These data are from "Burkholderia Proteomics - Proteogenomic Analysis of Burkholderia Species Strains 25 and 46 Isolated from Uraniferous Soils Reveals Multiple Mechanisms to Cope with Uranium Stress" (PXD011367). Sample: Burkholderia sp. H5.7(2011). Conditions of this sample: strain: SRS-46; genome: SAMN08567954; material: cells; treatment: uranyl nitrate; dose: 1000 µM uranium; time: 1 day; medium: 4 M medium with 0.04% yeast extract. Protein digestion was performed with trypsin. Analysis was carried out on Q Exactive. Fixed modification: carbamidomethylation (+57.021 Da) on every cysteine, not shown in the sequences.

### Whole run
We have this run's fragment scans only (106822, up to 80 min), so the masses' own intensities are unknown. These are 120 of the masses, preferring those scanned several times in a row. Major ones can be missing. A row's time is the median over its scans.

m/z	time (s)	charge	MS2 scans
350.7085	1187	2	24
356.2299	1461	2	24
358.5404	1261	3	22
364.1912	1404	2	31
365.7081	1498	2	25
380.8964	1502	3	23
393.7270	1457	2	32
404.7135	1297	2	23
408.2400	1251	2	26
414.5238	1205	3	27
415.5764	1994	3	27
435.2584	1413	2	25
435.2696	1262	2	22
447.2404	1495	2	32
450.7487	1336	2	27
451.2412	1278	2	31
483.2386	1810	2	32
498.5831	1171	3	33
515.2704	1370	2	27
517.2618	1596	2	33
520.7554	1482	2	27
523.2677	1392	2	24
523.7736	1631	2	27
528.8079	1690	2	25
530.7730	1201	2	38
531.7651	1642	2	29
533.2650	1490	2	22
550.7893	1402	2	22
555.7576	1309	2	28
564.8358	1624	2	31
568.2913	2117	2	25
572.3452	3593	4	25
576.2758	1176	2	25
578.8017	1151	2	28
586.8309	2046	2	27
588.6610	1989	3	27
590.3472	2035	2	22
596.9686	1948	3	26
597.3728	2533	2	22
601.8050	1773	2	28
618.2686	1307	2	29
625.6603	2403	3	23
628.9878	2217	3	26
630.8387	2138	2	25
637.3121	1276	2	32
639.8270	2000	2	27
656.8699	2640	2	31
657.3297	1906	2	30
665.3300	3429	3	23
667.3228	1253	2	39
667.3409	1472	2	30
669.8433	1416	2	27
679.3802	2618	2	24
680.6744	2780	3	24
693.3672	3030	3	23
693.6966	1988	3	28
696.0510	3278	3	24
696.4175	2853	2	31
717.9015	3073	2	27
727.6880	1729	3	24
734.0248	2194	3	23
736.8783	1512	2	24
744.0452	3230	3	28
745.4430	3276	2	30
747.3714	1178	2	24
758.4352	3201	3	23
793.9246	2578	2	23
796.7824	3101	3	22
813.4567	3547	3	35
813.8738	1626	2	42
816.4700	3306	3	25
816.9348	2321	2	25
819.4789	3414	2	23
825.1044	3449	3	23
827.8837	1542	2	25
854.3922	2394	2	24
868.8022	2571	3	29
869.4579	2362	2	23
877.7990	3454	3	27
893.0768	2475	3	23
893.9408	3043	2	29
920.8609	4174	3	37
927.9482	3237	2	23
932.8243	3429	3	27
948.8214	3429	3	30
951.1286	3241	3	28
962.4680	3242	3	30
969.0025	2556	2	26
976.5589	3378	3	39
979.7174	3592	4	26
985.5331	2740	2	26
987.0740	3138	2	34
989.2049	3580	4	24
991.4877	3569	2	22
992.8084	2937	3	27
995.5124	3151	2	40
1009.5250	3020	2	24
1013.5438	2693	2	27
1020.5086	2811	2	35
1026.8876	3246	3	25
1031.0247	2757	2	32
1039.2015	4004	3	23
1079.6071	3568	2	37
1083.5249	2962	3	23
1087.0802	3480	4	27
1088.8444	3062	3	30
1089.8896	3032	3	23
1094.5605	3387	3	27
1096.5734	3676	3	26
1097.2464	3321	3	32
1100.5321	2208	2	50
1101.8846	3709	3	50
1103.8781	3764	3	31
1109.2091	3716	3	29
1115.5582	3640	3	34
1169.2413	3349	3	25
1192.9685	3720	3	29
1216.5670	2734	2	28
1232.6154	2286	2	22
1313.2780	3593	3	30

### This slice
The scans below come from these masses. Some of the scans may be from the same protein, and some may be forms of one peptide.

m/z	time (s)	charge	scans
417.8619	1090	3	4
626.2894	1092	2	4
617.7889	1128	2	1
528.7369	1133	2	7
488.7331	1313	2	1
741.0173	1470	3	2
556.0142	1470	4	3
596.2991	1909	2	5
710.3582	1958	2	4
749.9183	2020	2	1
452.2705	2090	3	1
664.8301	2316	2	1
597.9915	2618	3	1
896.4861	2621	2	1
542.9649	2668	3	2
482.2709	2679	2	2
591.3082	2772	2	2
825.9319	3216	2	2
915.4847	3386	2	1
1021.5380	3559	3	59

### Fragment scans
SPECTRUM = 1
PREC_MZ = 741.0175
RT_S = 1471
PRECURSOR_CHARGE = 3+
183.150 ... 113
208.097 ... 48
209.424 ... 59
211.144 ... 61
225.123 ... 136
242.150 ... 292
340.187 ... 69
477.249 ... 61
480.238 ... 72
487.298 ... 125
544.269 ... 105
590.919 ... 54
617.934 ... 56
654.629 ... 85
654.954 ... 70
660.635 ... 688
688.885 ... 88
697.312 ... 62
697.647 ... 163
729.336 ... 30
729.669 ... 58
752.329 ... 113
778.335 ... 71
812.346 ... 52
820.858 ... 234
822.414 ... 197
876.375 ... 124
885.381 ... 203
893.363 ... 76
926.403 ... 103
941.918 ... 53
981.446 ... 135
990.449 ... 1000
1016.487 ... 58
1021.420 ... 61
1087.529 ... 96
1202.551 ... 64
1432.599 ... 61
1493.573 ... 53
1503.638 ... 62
Proposed peptide: IQPIEHADDDAGHGYDRPSK
Conf.: secure
Source protein: Dual-action ribosomal maturation protein DarP (darP, A0AB74DG37, Burkholderia ubonensis)
Matched peaks: 183.150 [int. PI-CO] | 211.144 [int. PI] | 225.123 [b(2)-NH3] | 242.150 [b(2)] | 340.187 [int. PIE] | 477.249 [int. PIEH] | 480.238 [y(8)^2+] | 487.298 [y(4)] | 544.269 [y(10)^2+] | 660.635 [y(18)^3+] | 752.329 [y(14)^2+] | 812.346 [y(15)-NH3^2+] | 820.858 [y(15)^2+] | 822.414 [y(7)] | 876.375 [y(16)-H2O^2+] | 885.381 [y(16)^2+] | 941.918 [y(17)^2+] | 981.446 [y(18)-H2O^2+] | 990.449 [y(18)^2+] | 1016.487 [y(9)] | 1087.529 [y(10)] | 1202.551 [y(11)] | 1432.599 [y(13)] | 1503.638 [y(14)]

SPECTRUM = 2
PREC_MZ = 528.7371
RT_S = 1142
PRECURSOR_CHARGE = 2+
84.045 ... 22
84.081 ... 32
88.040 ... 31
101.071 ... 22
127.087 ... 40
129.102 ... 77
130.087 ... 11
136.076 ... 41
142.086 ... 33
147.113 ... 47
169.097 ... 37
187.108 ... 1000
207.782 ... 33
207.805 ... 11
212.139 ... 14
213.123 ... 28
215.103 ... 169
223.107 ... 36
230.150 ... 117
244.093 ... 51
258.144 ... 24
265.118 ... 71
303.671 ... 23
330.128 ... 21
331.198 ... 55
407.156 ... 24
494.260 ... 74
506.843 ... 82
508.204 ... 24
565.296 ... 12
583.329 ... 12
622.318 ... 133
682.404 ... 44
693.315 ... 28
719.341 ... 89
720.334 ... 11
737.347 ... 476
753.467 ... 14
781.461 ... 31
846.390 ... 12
Proposed peptide: none found

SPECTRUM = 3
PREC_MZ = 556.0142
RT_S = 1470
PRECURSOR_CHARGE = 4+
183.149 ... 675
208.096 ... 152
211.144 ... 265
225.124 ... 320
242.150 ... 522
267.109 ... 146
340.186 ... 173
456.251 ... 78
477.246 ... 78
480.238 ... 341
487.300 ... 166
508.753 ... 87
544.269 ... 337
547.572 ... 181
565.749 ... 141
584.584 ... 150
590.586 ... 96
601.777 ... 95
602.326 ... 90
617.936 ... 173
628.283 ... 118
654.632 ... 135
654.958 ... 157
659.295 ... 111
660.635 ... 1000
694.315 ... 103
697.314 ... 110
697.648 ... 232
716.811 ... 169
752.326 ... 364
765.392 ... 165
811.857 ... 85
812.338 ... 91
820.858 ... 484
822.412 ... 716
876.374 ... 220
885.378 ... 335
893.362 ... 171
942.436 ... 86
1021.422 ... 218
Same neutral mass as scan 1, in a different charge state and at about the same time. Shared peaks include that scan's y(4), y(7), y(8)^2+, y(10)^2+, y(14)^2+, y(15)^2+, y(16)^2+ and y(18)^3+.
Proposed peptide: IQPIEHADDDAGHGYDRPSK
Conf.: secure
Source protein: Dual-action ribosomal maturation protein DarP (darP, A0AB74DG37, Burkholderia ubonensis)
Matched peaks: 183.149 [int. PI-CO] | 211.144 [int. PI] | 225.124 [b(2)-NH3] | 242.150 [b(2)] | 267.109 [int. EH] | 340.186 [int. PIE] | 477.246 [int. PIEH] | 480.238 [y(8)^2+] | 487.300 [y(4)] | 508.753 [y(9)^2+] | 544.269 [y(10)^2+] | 547.572 [y(15)^3+] | 590.586 [y(16)^3+] | 601.777 [y(11)^2+] | 602.326 [y(5)] | 628.283 [y(17)^3+] | 659.295 [y(12)^2+] | 660.635 [y(18)^3+] | 716.811 [y(13)^2+] | 752.326 [y(14)^2+] | 765.392 [y(6)] | 811.857 [y(15)-H2O^2+] | 812.338 [y(15)-NH3^2+] | 820.858 [y(15)^2+] | 822.412 [y(7)] | 876.374 [y(16)-H2O^2+] | 885.378 [y(16)^2+] | 942.436 [y(8)-NH3]

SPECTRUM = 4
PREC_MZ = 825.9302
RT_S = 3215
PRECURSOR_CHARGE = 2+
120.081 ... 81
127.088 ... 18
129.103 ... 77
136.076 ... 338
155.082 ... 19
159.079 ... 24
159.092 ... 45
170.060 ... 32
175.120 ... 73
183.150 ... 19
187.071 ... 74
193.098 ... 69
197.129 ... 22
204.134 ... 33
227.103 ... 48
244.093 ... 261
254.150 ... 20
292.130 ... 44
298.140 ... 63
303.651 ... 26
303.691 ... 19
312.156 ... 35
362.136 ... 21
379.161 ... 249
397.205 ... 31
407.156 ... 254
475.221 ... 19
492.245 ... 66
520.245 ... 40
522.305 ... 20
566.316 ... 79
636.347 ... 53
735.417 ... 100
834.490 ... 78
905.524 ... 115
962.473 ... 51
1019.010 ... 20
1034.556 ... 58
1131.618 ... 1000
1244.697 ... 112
Proposed peptide: DAGYLPEAVVNYLAR
Conf.: secure
Source protein: Glutamate--tRNA ligase (gltX, A0AAW3MXM5, Burkholderia ubonensis)
Matched peaks: 136.076 [Imm-Y] | 159.079 [a(2)] | 175.120 [y(1)] | 187.071 [b(2)] | 227.103 [int. PE] | 244.093 [b(3)] | 292.130 [int. AGY] | 298.140 [int. PEA] | 379.161 [a(4)] | 407.156 [b(4)] | 492.245 [a(5)] | 520.245 [b(5)] | 522.305 [y(4)] | 566.316 [y(10)^2+] | 636.347 [y(5)] | 735.417 [y(6)] | 834.490 [y(7)] | 905.524 [y(8)] | 1034.556 [y(9)] | 1131.618 [y(10)] | 1244.697 [y(11)]

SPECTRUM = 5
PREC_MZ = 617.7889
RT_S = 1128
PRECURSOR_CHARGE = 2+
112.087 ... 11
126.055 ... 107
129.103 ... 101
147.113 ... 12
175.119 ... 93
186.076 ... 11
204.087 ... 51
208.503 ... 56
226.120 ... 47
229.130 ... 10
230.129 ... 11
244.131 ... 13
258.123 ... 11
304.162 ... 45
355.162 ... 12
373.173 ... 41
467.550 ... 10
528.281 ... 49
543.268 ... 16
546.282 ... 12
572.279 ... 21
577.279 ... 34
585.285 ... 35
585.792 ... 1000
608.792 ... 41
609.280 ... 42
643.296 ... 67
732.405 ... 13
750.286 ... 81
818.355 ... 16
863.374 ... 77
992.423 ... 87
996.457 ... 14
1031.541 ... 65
Proposed peptide: unknown

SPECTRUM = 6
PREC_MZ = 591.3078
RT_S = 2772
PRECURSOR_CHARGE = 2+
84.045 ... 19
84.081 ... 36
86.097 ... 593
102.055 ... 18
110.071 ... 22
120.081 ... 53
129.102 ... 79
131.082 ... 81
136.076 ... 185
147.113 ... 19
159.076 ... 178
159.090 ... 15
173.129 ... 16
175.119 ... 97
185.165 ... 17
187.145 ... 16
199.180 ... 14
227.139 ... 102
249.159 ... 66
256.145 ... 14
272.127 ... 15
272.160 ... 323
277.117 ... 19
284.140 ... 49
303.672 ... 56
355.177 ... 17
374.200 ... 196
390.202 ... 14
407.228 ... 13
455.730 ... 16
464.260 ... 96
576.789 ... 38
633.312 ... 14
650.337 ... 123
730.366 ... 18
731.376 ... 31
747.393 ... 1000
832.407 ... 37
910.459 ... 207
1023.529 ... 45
Proposed peptide: SALYPWAFAR
Conf.: secure
Source protein: Glutamate--tRNA ligase (gltX, A0AAW3MXM5, Burkholderia ubonensis)
Matched peaks: 86.097 [Imm-L/I] | 120.081 [Imm-F] | 131.082 [a(2)] | 136.076 [Imm-Y] | 159.076 [b(2)] | 159.090 [Imm-W] | 175.119 [y(1)] | 256.145 [int. PW-CO] | 272.160 [b(3)] | 284.140 [int. PW] | 355.177 [int. PWA] | 374.200 [y(6)^2+] | 455.730 [y(7)^2+] | 464.260 [y(4)] | 633.312 [y(5)-NH3] | 650.337 [y(5)] | 730.366 [y(6)-NH3] | 747.393 [y(6)] | 910.459 [y(7)] | 1023.529 [y(8)]

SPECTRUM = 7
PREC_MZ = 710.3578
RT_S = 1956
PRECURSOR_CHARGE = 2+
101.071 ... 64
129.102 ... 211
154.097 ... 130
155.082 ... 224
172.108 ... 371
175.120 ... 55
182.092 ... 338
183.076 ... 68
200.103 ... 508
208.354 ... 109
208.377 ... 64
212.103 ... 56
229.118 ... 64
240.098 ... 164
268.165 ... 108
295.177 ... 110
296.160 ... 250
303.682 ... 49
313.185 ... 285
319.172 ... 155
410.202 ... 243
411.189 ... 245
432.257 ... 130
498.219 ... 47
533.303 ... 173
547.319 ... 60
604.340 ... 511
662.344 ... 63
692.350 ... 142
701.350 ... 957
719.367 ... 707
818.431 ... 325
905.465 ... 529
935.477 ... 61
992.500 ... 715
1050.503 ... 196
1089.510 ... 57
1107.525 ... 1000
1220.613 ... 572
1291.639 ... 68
Proposed peptide: unknown

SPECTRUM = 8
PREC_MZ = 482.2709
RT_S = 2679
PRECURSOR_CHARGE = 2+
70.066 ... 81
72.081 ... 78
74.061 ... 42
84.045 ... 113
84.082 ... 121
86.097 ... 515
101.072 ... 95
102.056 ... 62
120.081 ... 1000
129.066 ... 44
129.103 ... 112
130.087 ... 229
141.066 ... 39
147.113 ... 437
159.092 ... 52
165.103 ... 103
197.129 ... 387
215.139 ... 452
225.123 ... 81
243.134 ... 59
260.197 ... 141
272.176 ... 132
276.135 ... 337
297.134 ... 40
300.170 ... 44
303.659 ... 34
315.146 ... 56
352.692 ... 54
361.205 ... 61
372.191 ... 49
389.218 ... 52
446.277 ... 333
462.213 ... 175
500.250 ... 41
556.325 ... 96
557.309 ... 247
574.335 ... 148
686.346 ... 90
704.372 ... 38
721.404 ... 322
Proposed peptide: ELFQWIK
Conf.: secure
Source protein: Dual-action ribosomal maturation protein DarP (darP, A0AB74DG37, Burkholderia ubonensis)
Matched peaks: 84.045 [Imm-E-H2O] | 84.082 [Imm-K-NH3] | 86.097 [Imm-L/I] | 101.072 [Imm-Q] | 102.056 [a(1)] | 120.081 [Imm-F] | 129.103 [y(1)-H2O] | 130.087 [y(1)-NH3] | 147.113 [y(1)] | 159.092 [Imm-W] | 215.139 [a(2)] | 225.123 [b(2)-H2O] | 243.134 [b(2)] | 260.197 [y(2)] | 272.176 [int. WI-CO] | 276.135 [int. FQ] | 300.170 [int. WI] | 315.146 [int. QW] | 352.692 [y(5)-NH3^2+] | 361.205 [y(5)^2+] | 372.191 [b(3)-H2O] | 389.218 [int. LFQ] | 446.277 [y(3)] | 462.213 [int. FQW] | 500.250 [b(4)-H2O] | 556.325 [y(4)-H2O] | 557.309 [y(4)-NH3] | 574.335 [y(4)] | 704.372 [y(5)-NH3] | 721.404 [y(5)]

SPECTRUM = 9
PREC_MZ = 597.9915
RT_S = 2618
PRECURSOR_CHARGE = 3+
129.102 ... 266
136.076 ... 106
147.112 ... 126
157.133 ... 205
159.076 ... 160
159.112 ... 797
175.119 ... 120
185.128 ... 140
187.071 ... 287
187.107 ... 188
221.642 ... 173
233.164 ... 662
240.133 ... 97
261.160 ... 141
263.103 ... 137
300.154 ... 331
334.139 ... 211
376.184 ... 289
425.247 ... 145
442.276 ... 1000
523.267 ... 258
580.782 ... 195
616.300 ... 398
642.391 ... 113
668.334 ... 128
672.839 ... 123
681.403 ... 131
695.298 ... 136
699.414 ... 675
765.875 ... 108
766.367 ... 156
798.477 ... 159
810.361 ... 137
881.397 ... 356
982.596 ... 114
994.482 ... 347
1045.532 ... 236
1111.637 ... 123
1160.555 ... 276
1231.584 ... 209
Proposed peptide: SVEDIHEALVGTVPGIR
Conf.: secure
Source protein: Adenosine monophosphate-protein transferase (WJ53_23425, A0AB73FS84, Burkholderia ubonensis)
Matched peaks: 157.133 [int. AL-CO] | 159.076 [int. GT] | 159.112 [a(2)] | 175.119 [y(1)] | 185.128 [int. AL] | 187.107 [b(2)] | 221.642 [y(4)^2+] | 425.247 [y(4)-NH3] | 442.276 [y(4)] | 642.391 [y(6)] | 681.403 [y(13)^2+] | 699.414 [y(7)] | 798.477 [y(8)] | 810.361 [b(7)] | 881.397 [b(8)] | 982.596 [y(10)] | 994.482 [b(9)] | 1111.637 [y(11)]

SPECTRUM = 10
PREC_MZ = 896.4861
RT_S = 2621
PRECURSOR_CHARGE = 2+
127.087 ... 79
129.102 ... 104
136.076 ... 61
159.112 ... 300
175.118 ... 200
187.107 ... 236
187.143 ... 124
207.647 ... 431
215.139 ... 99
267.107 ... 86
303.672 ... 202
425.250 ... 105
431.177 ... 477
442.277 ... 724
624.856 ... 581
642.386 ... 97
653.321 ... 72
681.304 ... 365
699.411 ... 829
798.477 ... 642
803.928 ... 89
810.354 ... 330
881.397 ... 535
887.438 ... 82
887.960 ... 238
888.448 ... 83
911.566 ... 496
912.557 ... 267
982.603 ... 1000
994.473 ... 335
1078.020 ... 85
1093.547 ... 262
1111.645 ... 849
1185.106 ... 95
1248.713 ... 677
Same neutral mass as scan 9, in a different charge state and at about the same time. Recurring here: that scan's b(9), y(1), y(4), y(6), y(7), y(8), y(10) and y(11).
Proposed peptide: SVEDIHEALVGTVPGIR
Conf.: secure
Source protein: Adenosine monophosphate-protein transferase (WJ53_23425, A0AB73FS84, Burkholderia ubonensis)
Matched peaks: 159.112 [a(2)] | 175.118 [y(1)] | 187.107 [b(2)] | 267.107 [int. HE] | 425.250 [y(4)-NH3] | 431.177 [b(4)] | 442.277 [y(4)] | 624.856 [y(12)^2+] | 642.386 [y(6)] | 699.411 [y(7)] | 798.477 [y(8)] | 810.354 [b(7)] | 881.397 [b(8)] | 887.960 [precursor-NH3^2+] | 911.566 [y(9)] | 982.603 [y(10)] | 994.473 [b(9)] | 1093.547 [b(10)] | 1111.645 [y(11)] | 1248.713 [y(12)]

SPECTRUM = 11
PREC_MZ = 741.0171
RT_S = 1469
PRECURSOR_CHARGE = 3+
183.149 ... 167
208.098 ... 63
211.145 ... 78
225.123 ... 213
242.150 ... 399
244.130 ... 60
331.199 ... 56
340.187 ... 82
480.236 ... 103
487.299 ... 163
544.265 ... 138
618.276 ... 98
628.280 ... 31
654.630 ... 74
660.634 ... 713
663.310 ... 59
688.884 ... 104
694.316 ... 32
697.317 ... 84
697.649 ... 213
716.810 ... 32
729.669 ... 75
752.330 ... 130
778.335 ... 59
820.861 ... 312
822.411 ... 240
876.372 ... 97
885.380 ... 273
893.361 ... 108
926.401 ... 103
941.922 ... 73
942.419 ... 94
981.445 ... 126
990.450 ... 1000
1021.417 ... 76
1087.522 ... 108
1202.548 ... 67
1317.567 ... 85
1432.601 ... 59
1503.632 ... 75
The same precursor as scan 1 and at about the same time. Shared peaks include that scan's y(13), y(14), y(14)^2+, y(15)^2+, y(16)^2+, y(17)^2+, y(18)^2+ and y(18)^3+.
Proposed peptide: IQPIEHADDDAGHGYDRPSK
Conf.: secure
Source protein: Dual-action ribosomal maturation protein DarP (darP, A0AB74DG37, Burkholderia ubonensis)
Matched peaks: 183.149 [int. PI-CO] | 211.145 [int. PI] | 225.123 [b(2)-NH3] | 242.150 [b(2)] | 331.199 [y(3)] | 340.187 [int. PIE] | 480.236 [y(8)^2+] | 487.299 [y(4)] | 544.265 [y(10)^2+] | 628.280 [y(17)^3+] | 660.634 [y(18)^3+] | 663.310 [int. PIEHAD] | 716.810 [y(13)^2+] | 752.330 [y(14)^2+] | 820.861 [y(15)^2+] | 822.411 [y(7)] | 876.372 [y(16)-H2O^2+] | 885.380 [y(16)^2+] | 941.922 [y(17)^2+] | 942.419 [y(17)^2+ isotope] | 981.445 [y(18)-H2O^2+] | 990.450 [y(18)^2+] | 1087.522 [y(10)] | 1202.548 [y(11)] | 1317.567 [y(12)] | 1432.601 [y(13)] | 1503.632 [y(14)]

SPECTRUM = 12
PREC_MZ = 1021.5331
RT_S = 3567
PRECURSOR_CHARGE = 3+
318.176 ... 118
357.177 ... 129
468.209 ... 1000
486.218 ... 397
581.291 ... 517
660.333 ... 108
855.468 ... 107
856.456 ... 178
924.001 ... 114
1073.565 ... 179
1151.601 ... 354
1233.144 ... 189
Proposed peptide: no reliable match

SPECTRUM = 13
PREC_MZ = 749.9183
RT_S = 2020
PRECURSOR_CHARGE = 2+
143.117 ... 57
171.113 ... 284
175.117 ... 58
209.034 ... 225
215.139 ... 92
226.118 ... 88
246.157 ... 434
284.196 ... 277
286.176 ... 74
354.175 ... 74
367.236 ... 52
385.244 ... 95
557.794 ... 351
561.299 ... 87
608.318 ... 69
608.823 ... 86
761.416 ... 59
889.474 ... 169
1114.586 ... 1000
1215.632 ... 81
Proposed peptide: no reliable match

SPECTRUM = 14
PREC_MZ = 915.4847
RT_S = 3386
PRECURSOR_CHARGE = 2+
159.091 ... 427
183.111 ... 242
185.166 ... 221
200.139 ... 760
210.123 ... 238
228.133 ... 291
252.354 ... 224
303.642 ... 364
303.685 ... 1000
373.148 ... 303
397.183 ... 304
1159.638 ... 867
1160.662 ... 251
Proposed peptide: QVWADAPWIFLVQEK
Conf.: uncertain
Source protein: Glutathione-binding protein GsiB (DF015_13920, A0AB74D7Q4, Burkholderia ubonensis), if the peptide is right
Matched peaks: 159.091 [Imm-W] | 200.139 [a(2)] | 210.123 [b(2)-H2O] | 228.133 [b(2)] | 373.148 [int. WAD] | 397.183 [b(3)-NH3] | 1159.638 [y(9)]

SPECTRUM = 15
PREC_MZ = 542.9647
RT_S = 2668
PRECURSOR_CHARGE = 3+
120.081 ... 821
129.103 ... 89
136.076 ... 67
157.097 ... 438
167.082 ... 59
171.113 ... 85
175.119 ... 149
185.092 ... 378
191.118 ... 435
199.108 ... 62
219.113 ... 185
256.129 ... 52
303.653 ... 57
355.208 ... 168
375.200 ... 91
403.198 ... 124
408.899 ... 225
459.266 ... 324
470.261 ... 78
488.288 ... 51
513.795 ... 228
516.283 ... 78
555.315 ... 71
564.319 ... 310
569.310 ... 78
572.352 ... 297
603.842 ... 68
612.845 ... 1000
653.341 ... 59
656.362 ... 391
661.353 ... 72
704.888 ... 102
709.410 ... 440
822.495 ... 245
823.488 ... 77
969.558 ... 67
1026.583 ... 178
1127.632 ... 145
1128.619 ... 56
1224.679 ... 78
Proposed peptide: FAPSPTGFIHLGNIR
Conf.: secure
Source protein: Glutamate--tRNA ligase (gltX, A0AAW3MXM5, Burkholderia ubonensis)
Matched peaks: 120.081 [Imm-F] | 157.097 [int. PS-CO] | 167.082 [int. PS-H2O] | 171.113 [int. LG] | 175.119 [y(1)] | 185.092 [int. PS] | 191.118 [a(2)] | 199.108 [int. PT] | 219.113 [b(2)] | 256.129 [int. APS] | 355.208 [y(6)^2+] | 375.200 [a(4)] | 403.198 [b(4)] | 459.266 [y(4)] | 470.261 [y(13)^3+] | 513.795 [y(9)^2+] | 516.283 [int. PTGFI] | 564.319 [y(10)^2+] | 572.352 [y(5)] | 603.842 [y(11)-H2O^2+] | 612.845 [y(11)^2+] | 653.341 [int. PTGFIH] | 656.362 [y(12)^2+] | 704.888 [y(13)^2+] | 709.410 [y(6)] | 822.495 [y(7)] | 969.558 [y(8)] | 1026.583 [y(9)] | 1127.632 [y(10)] | 1224.679 [y(11)]

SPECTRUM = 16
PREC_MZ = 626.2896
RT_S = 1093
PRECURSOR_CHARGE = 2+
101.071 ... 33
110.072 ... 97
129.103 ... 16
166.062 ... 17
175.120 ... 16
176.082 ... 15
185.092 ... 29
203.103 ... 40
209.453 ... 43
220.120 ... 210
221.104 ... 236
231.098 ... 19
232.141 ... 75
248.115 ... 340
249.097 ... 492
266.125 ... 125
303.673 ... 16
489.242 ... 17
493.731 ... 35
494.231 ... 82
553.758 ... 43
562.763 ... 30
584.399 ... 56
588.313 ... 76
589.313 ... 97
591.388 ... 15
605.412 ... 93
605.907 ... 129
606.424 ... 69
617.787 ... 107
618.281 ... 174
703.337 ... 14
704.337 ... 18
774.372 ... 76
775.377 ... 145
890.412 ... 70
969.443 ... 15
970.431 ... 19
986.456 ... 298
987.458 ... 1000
Proposed peptide: QHPDADVQEGR
Conf.: secure
Source protein: Dual-action ribosomal maturation protein DarP (darP, A0AB74DG37, Burkholderia ubonensis)
Matched peaks: 101.071 [a(1)] | 110.072 [Imm-H] | 175.120 [y(1)] | 232.141 [y(2)] | 248.115 [b(2)-H2O] | 249.097 [b(2)-NH3] | 266.125 [b(2)] | 489.242 [y(4)] | 493.731 [y(9)^2+] | 588.313 [y(5)] | 703.337 [y(6)] | 774.372 [y(7)] | 986.456 [y(9)]

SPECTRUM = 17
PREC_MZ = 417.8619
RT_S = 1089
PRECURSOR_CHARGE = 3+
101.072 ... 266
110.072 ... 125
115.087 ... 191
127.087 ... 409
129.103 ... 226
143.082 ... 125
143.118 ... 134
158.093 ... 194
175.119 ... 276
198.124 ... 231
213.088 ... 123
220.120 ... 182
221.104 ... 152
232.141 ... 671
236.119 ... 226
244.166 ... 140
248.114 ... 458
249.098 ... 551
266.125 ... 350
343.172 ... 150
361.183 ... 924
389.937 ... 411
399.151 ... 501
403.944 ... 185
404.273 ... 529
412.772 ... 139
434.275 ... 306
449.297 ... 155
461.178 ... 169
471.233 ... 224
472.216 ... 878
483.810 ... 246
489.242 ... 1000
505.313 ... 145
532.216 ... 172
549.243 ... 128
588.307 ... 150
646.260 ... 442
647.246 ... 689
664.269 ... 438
Same neutral mass as scan 16, at another charge and at about the same time. Shared peaks include that scan's b(2), y(1), y(2), y(4) and y(5).
Proposed peptide: QHPDADVQEGR
Conf.: secure
Source protein: Dual-action ribosomal maturation protein DarP (darP, A0AB74DG37, Burkholderia ubonensis)
Matched peaks: 101.072 [a(1)] | 110.072 [Imm-H] | 158.093 [y(1)-NH3] | 175.119 [y(1)] | 213.088 [int. PD] | 232.141 [y(2)] | 236.119 [y(4)-H2O^2+] | 248.114 [b(2)-H2O] | 249.098 [b(2)-NH3] | 266.125 [b(2)] | 343.172 [y(3)-H2O] | 361.183 [y(3)] | 399.151 [int. PDAD] | 461.178 [b(4)-NH3] | 471.233 [y(4)-H2O] | 472.216 [y(4)-NH3] | 489.242 [y(4)] | 532.216 [b(5)-NH3] | 549.243 [b(5)] | 588.307 [y(5)] | 646.260 [b(6)-H2O] | 647.246 [b(6)-NH3] | 664.269 [b(6)]

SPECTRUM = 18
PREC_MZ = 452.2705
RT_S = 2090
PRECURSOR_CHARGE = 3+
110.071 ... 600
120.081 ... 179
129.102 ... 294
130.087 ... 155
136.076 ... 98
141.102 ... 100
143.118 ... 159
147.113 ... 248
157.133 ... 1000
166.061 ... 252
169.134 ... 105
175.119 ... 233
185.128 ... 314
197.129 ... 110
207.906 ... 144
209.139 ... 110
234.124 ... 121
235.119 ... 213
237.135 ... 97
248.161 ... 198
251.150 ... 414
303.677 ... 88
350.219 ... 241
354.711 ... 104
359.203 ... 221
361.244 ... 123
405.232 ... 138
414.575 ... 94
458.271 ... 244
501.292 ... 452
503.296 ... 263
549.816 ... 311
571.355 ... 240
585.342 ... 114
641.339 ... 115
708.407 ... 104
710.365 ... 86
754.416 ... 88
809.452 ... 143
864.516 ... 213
Proposed peptide: LHVPVTHLVP(ox)AR
Conf.: favoured
Source protein: DUF4438 domain-containing protein (BW685_04685, A0A1R1JGS8, Burkholderia ubonensis), if the peptide is right
Matched peaks: 110.071 [Imm-H] | 175.119 [y(1)] | 251.150 [b(2)] | 350.219 [b(3)] | 354.711 [y(6)^2+] | 359.203 [y(3)] | 405.232 [y(7)^2+] | 414.575 [y(11)^3+] | 458.271 [y(4)] | 503.296 [y(9)^2+] | 571.355 [y(5)] | 708.407 [y(6)]

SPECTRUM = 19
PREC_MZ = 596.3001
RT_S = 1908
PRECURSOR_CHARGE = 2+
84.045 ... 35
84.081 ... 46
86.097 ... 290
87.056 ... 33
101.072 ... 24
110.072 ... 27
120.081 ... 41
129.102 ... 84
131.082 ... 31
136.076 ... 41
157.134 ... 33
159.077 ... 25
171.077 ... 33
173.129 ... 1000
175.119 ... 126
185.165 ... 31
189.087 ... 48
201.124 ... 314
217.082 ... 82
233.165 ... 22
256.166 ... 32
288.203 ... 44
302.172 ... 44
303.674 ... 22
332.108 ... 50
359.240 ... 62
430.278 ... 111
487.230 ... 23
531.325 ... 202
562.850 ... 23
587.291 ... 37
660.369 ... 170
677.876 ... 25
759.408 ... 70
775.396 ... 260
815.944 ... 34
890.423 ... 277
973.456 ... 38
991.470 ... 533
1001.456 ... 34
Proposed peptide: SLTDDETAALR
Conf.: secure
Source protein: Dual-action ribosomal maturation protein DarP (darP, A0AB74DG37, Burkholderia ubonensis)
Matched peaks: 84.045 [Imm-E-H2O] | 86.097 [Imm-L/I] | 173.129 [a(2)] | 175.119 [y(1)] | 189.087 [int. TD-CO] | 201.124 [b(2)] | 217.082 [int. TD] | 256.166 [int. AAL] | 288.203 [y(2)] | 302.172 [b(3)] | 332.108 [int. TDD] | 359.240 [y(3)] | 430.278 [y(4)] | 487.230 [y(9)-H2O^2+] | 531.325 [y(5)] | 587.291 [precursor-H2O^2+] | 660.369 [y(6)] | 775.396 [y(7)] | 890.423 [y(8)] | 973.456 [y(9)-H2O] | 991.470 [y(9)]

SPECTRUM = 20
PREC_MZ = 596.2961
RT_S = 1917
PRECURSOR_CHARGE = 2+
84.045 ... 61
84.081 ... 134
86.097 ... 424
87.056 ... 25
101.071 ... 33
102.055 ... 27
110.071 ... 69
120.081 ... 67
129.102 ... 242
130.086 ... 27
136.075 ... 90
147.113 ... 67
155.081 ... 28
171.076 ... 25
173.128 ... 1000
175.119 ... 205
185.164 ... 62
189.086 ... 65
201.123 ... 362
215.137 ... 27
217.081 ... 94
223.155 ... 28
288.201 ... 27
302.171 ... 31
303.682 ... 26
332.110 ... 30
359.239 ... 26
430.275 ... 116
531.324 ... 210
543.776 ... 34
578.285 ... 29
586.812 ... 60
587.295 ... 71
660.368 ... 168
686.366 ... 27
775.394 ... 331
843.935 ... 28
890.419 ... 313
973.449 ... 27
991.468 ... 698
The same precursor as scan 19 and at about the same time. Recurring here: that scan's y(2), y(3), y(4), y(5), y(6), y(7), y(8) and y(9).
Proposed peptide: SLTDDETAALR
Conf.: secure
Source protein: Dual-action ribosomal maturation protein DarP (darP, A0AB74DG37, Burkholderia ubonensis)
Matched peaks: 84.045 [Imm-E-H2O] | 86.097 [Imm-L/I] | 102.055 [Imm-E] | 173.128 [a(2)] | 175.119 [y(1)] | 189.086 [int. TD-CO] | 201.123 [b(2)] | 215.137 [int. LT] | 217.081 [int. TD] | 288.201 [y(2)] | 302.171 [b(3)] | 332.110 [int. TDD] | 359.239 [y(3)] | 430.275 [y(4)] | 531.324 [y(5)] | 543.776 [y(10)-H2O^2+] | 587.295 [precursor-H2O^2+] | 660.368 [y(6)] | 775.394 [y(7)] | 890.419 [y(8)] | 973.449 [y(9)-H2O] | 991.468 [y(9)]

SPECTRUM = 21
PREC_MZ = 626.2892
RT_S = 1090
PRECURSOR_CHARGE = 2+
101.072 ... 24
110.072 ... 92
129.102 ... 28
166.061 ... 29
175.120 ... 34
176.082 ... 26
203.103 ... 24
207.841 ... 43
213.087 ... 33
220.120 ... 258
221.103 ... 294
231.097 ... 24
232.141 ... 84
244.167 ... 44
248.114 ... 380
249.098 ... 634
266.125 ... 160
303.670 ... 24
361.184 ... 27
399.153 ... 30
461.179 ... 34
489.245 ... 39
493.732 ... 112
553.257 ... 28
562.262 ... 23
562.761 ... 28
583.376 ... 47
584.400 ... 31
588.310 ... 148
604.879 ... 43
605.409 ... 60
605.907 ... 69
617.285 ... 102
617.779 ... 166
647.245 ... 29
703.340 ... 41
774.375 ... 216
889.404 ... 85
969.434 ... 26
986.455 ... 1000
The same neutral mass as scan 17, at another charge and at about the same time. Recurring here: that scan's b(2), y(1), y(2), y(3), y(4) and y(5).
Proposed peptide: QHPDADVQEGR
Conf.: secure
Source protein: Dual-action ribosomal maturation protein DarP (darP, A0AB74DG37, Burkholderia ubonensis)
Matched peaks: 101.072 [a(1)] | 110.072 [Imm-H] | 175.120 [y(1)] | 213.087 [int. PD] | 232.141 [y(2)] | 248.114 [b(2)-H2O] | 249.098 [b(2)-NH3] | 266.125 [b(2)] | 361.184 [y(3)] | 399.153 [int. PDAD] | 461.179 [b(4)-NH3] | 489.245 [y(4)] | 493.732 [y(9)^2+] | 553.257 [y(10)-H2O^2+] | 562.262 [y(10)^2+] | 562.761 [y(10)^2+ isotope] | 588.310 [y(5)] | 617.285 [precursor-H2O^2+] | 617.779 [precursor-NH3^2+] | 647.245 [b(6)-NH3] | 703.340 [y(6)] | 774.375 [y(7)] | 889.404 [y(8)] | 969.434 [y(9)-NH3] | 986.455 [y(9)]

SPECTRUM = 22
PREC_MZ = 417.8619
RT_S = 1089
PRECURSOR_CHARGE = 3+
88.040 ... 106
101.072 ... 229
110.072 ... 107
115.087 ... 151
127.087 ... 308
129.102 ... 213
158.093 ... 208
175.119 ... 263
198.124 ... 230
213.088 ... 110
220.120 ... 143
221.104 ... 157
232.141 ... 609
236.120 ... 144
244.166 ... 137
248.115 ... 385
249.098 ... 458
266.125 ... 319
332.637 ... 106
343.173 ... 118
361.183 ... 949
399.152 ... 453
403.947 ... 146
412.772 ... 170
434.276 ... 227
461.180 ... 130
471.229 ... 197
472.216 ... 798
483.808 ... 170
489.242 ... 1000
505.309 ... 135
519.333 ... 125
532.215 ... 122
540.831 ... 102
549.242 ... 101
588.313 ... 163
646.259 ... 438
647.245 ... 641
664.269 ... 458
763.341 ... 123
The same precursor as scan 17 and at about the same time. The peaks in common include that scan's b(2), b(5), b(6), y(1), y(2), y(3), y(4) and y(5).
Proposed peptide: QHPDADVQEGR
Conf.: secure
Source protein: Dual-action ribosomal maturation protein DarP (darP, A0AB74DG37, Burkholderia ubonensis)
Matched peaks: 88.040 [Imm-D] | 101.072 [a(1)] | 110.072 [Imm-H] | 158.093 [y(1)-NH3] | 175.119 [y(1)] | 213.088 [int. PD] | 232.141 [y(2)] | 236.120 [y(4)-H2O^2+] | 248.115 [b(2)-H2O] | 249.098 [b(2)-NH3] | 266.125 [b(2)] | 332.637 [b(6)^2+] | 343.173 [y(3)-H2O] | 361.183 [y(3)] | 399.152 [int. PDAD] | 461.180 [b(4)-NH3] | 471.229 [y(4)-H2O] | 472.216 [y(4)-NH3] | 489.242 [y(4)] | 532.215 [b(5)-NH3] | 549.242 [b(5)] | 588.313 [y(5)] | 646.259 [b(6)-H2O] | 647.245 [b(6)-NH3] | 664.269 [b(6)] | 763.341 [b(7)]

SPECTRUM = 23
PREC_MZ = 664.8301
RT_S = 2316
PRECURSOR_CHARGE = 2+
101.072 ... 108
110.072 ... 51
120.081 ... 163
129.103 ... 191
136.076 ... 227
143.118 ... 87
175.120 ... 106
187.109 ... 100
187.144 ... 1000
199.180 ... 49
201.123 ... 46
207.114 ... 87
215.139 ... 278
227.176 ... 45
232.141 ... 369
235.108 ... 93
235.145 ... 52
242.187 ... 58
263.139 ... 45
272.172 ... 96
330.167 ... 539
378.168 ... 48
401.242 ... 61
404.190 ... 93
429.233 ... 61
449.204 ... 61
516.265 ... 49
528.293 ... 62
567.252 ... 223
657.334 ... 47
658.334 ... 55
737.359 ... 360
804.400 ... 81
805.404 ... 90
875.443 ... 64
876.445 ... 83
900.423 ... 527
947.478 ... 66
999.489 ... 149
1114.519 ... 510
Proposed peptide: TIDVYAVYGDGR
Conf.: secure
Source protein: Porin (WJ33_19705, A0A103RQH3, Burkholderia ubonensis)
Matched peaks: 136.076 [Imm-Y] | 175.120 [y(1)] | 187.144 [a(2)] | 207.114 [int. YA-CO] | 215.139 [b(2)] | 232.141 [y(2)] | 235.108 [int. YA] | 235.145 [int. VY-CO] | 263.139 [int. VY] | 330.167 [b(3)] | 378.168 [int. DVY] | 401.242 [a(4)] | 404.190 [y(4)] | 429.233 [b(4)] | 449.204 [int. DVYA] | 567.252 [y(5)] | 737.359 [y(7)] | 900.423 [y(8)] | 999.489 [y(9)] | 1114.519 [y(10)]

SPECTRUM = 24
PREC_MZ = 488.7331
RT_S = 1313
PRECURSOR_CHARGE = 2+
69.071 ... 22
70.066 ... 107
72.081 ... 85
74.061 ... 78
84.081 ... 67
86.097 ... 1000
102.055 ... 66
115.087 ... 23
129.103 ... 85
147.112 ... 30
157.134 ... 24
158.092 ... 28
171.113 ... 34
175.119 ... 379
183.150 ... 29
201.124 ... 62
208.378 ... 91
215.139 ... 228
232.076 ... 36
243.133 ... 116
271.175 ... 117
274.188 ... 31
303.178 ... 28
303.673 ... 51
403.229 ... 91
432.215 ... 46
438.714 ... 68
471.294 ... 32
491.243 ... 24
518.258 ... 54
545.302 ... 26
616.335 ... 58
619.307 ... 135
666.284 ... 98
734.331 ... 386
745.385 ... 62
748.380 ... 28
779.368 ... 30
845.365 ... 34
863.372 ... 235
Proposed peptide: IEDTDVER
Conf.: secure
Source protein: Glutamate--tRNA ligase (gltX, A0AAW3MXM5, Burkholderia ubonensis)
Matched peaks: 72.081 [Imm-V] | 74.061 [Imm-T] | 86.097 [Imm-L/I] | 102.055 [Imm-E] | 158.092 [y(1)-NH3] | 175.119 [y(1)] | 215.139 [a(2)] | 243.133 [b(2)] | 403.229 [y(3)] | 518.258 [y(4)] | 619.307 [y(5)] | 734.331 [y(6)] | 845.365 [y(7)-H2O] | 863.372 [y(7)]

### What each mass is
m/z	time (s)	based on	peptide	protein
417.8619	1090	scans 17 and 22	QHPDADVQEGR	darP
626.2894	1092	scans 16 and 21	QHPDADVQEGR	darP
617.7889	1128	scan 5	unlabelled	-
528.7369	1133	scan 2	unlabelled	-
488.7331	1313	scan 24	IEDTDVER	gltX
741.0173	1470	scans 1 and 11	IQPIEHADDDAGHGYDRPSK	darP
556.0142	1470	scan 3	IQPIEHADDDAGHGYDRPSK	darP
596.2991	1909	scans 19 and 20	SLTDDETAALR	darP
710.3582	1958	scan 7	unlabelled	-
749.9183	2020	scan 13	unlabelled	-
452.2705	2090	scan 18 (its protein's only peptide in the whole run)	LHVPVTHLVP(ox)AR (uncertain)	DUF4438 domain-containing protein (A0A1R1JGS8), if the peptide is right (rests on one peptide)
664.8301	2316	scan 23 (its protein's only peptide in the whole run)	TIDVYAVYGDGR	Porin (A0A103RQH3) (rests on one peptide)
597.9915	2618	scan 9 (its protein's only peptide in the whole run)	SVEDIHEALVGTVPGIR	Adenosine monophosphate-protein transferase (A0AB73FS84) (rests on one peptide)
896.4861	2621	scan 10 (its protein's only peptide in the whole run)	SVEDIHEALVGTVPGIR	Adenosine monophosphate-protein transferase (A0AB73FS84) (rests on one peptide)
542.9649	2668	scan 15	FAPSPTGFIHLGNIR	gltX
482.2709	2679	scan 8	ELFQWIK	darP
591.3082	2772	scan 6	SALYPWAFAR	gltX
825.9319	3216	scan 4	DAGYLPEAVVNYLAR	gltX
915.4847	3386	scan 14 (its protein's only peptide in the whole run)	QVWADAPWIFLVQEK (uncertain)	Glutathione-binding protein GsiB (A0AB74D7Q4), if the peptide is right (rests on one peptide)
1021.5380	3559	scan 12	unlabelled	-

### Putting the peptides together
- Scans 1, 3, 8, 11, 16, 17, 19, 20, 21 and 22: 4 peptides of Dual-action ribosomal maturation protein DarP (darP, A0AB74DG37, Burkholderia ubonensis). These scans cover residues 10-29, 92-102, 142-152 and 173-179 of its 203 residues.
- Scans 4, 6, 15 and 24: 4 peptides of Glutamate--tRNA ligase (gltX, A0AAW3MXM5, Burkholderia ubonensis). These scans cover residues 9-33, 43-50 and 258-272 of its 469 residues.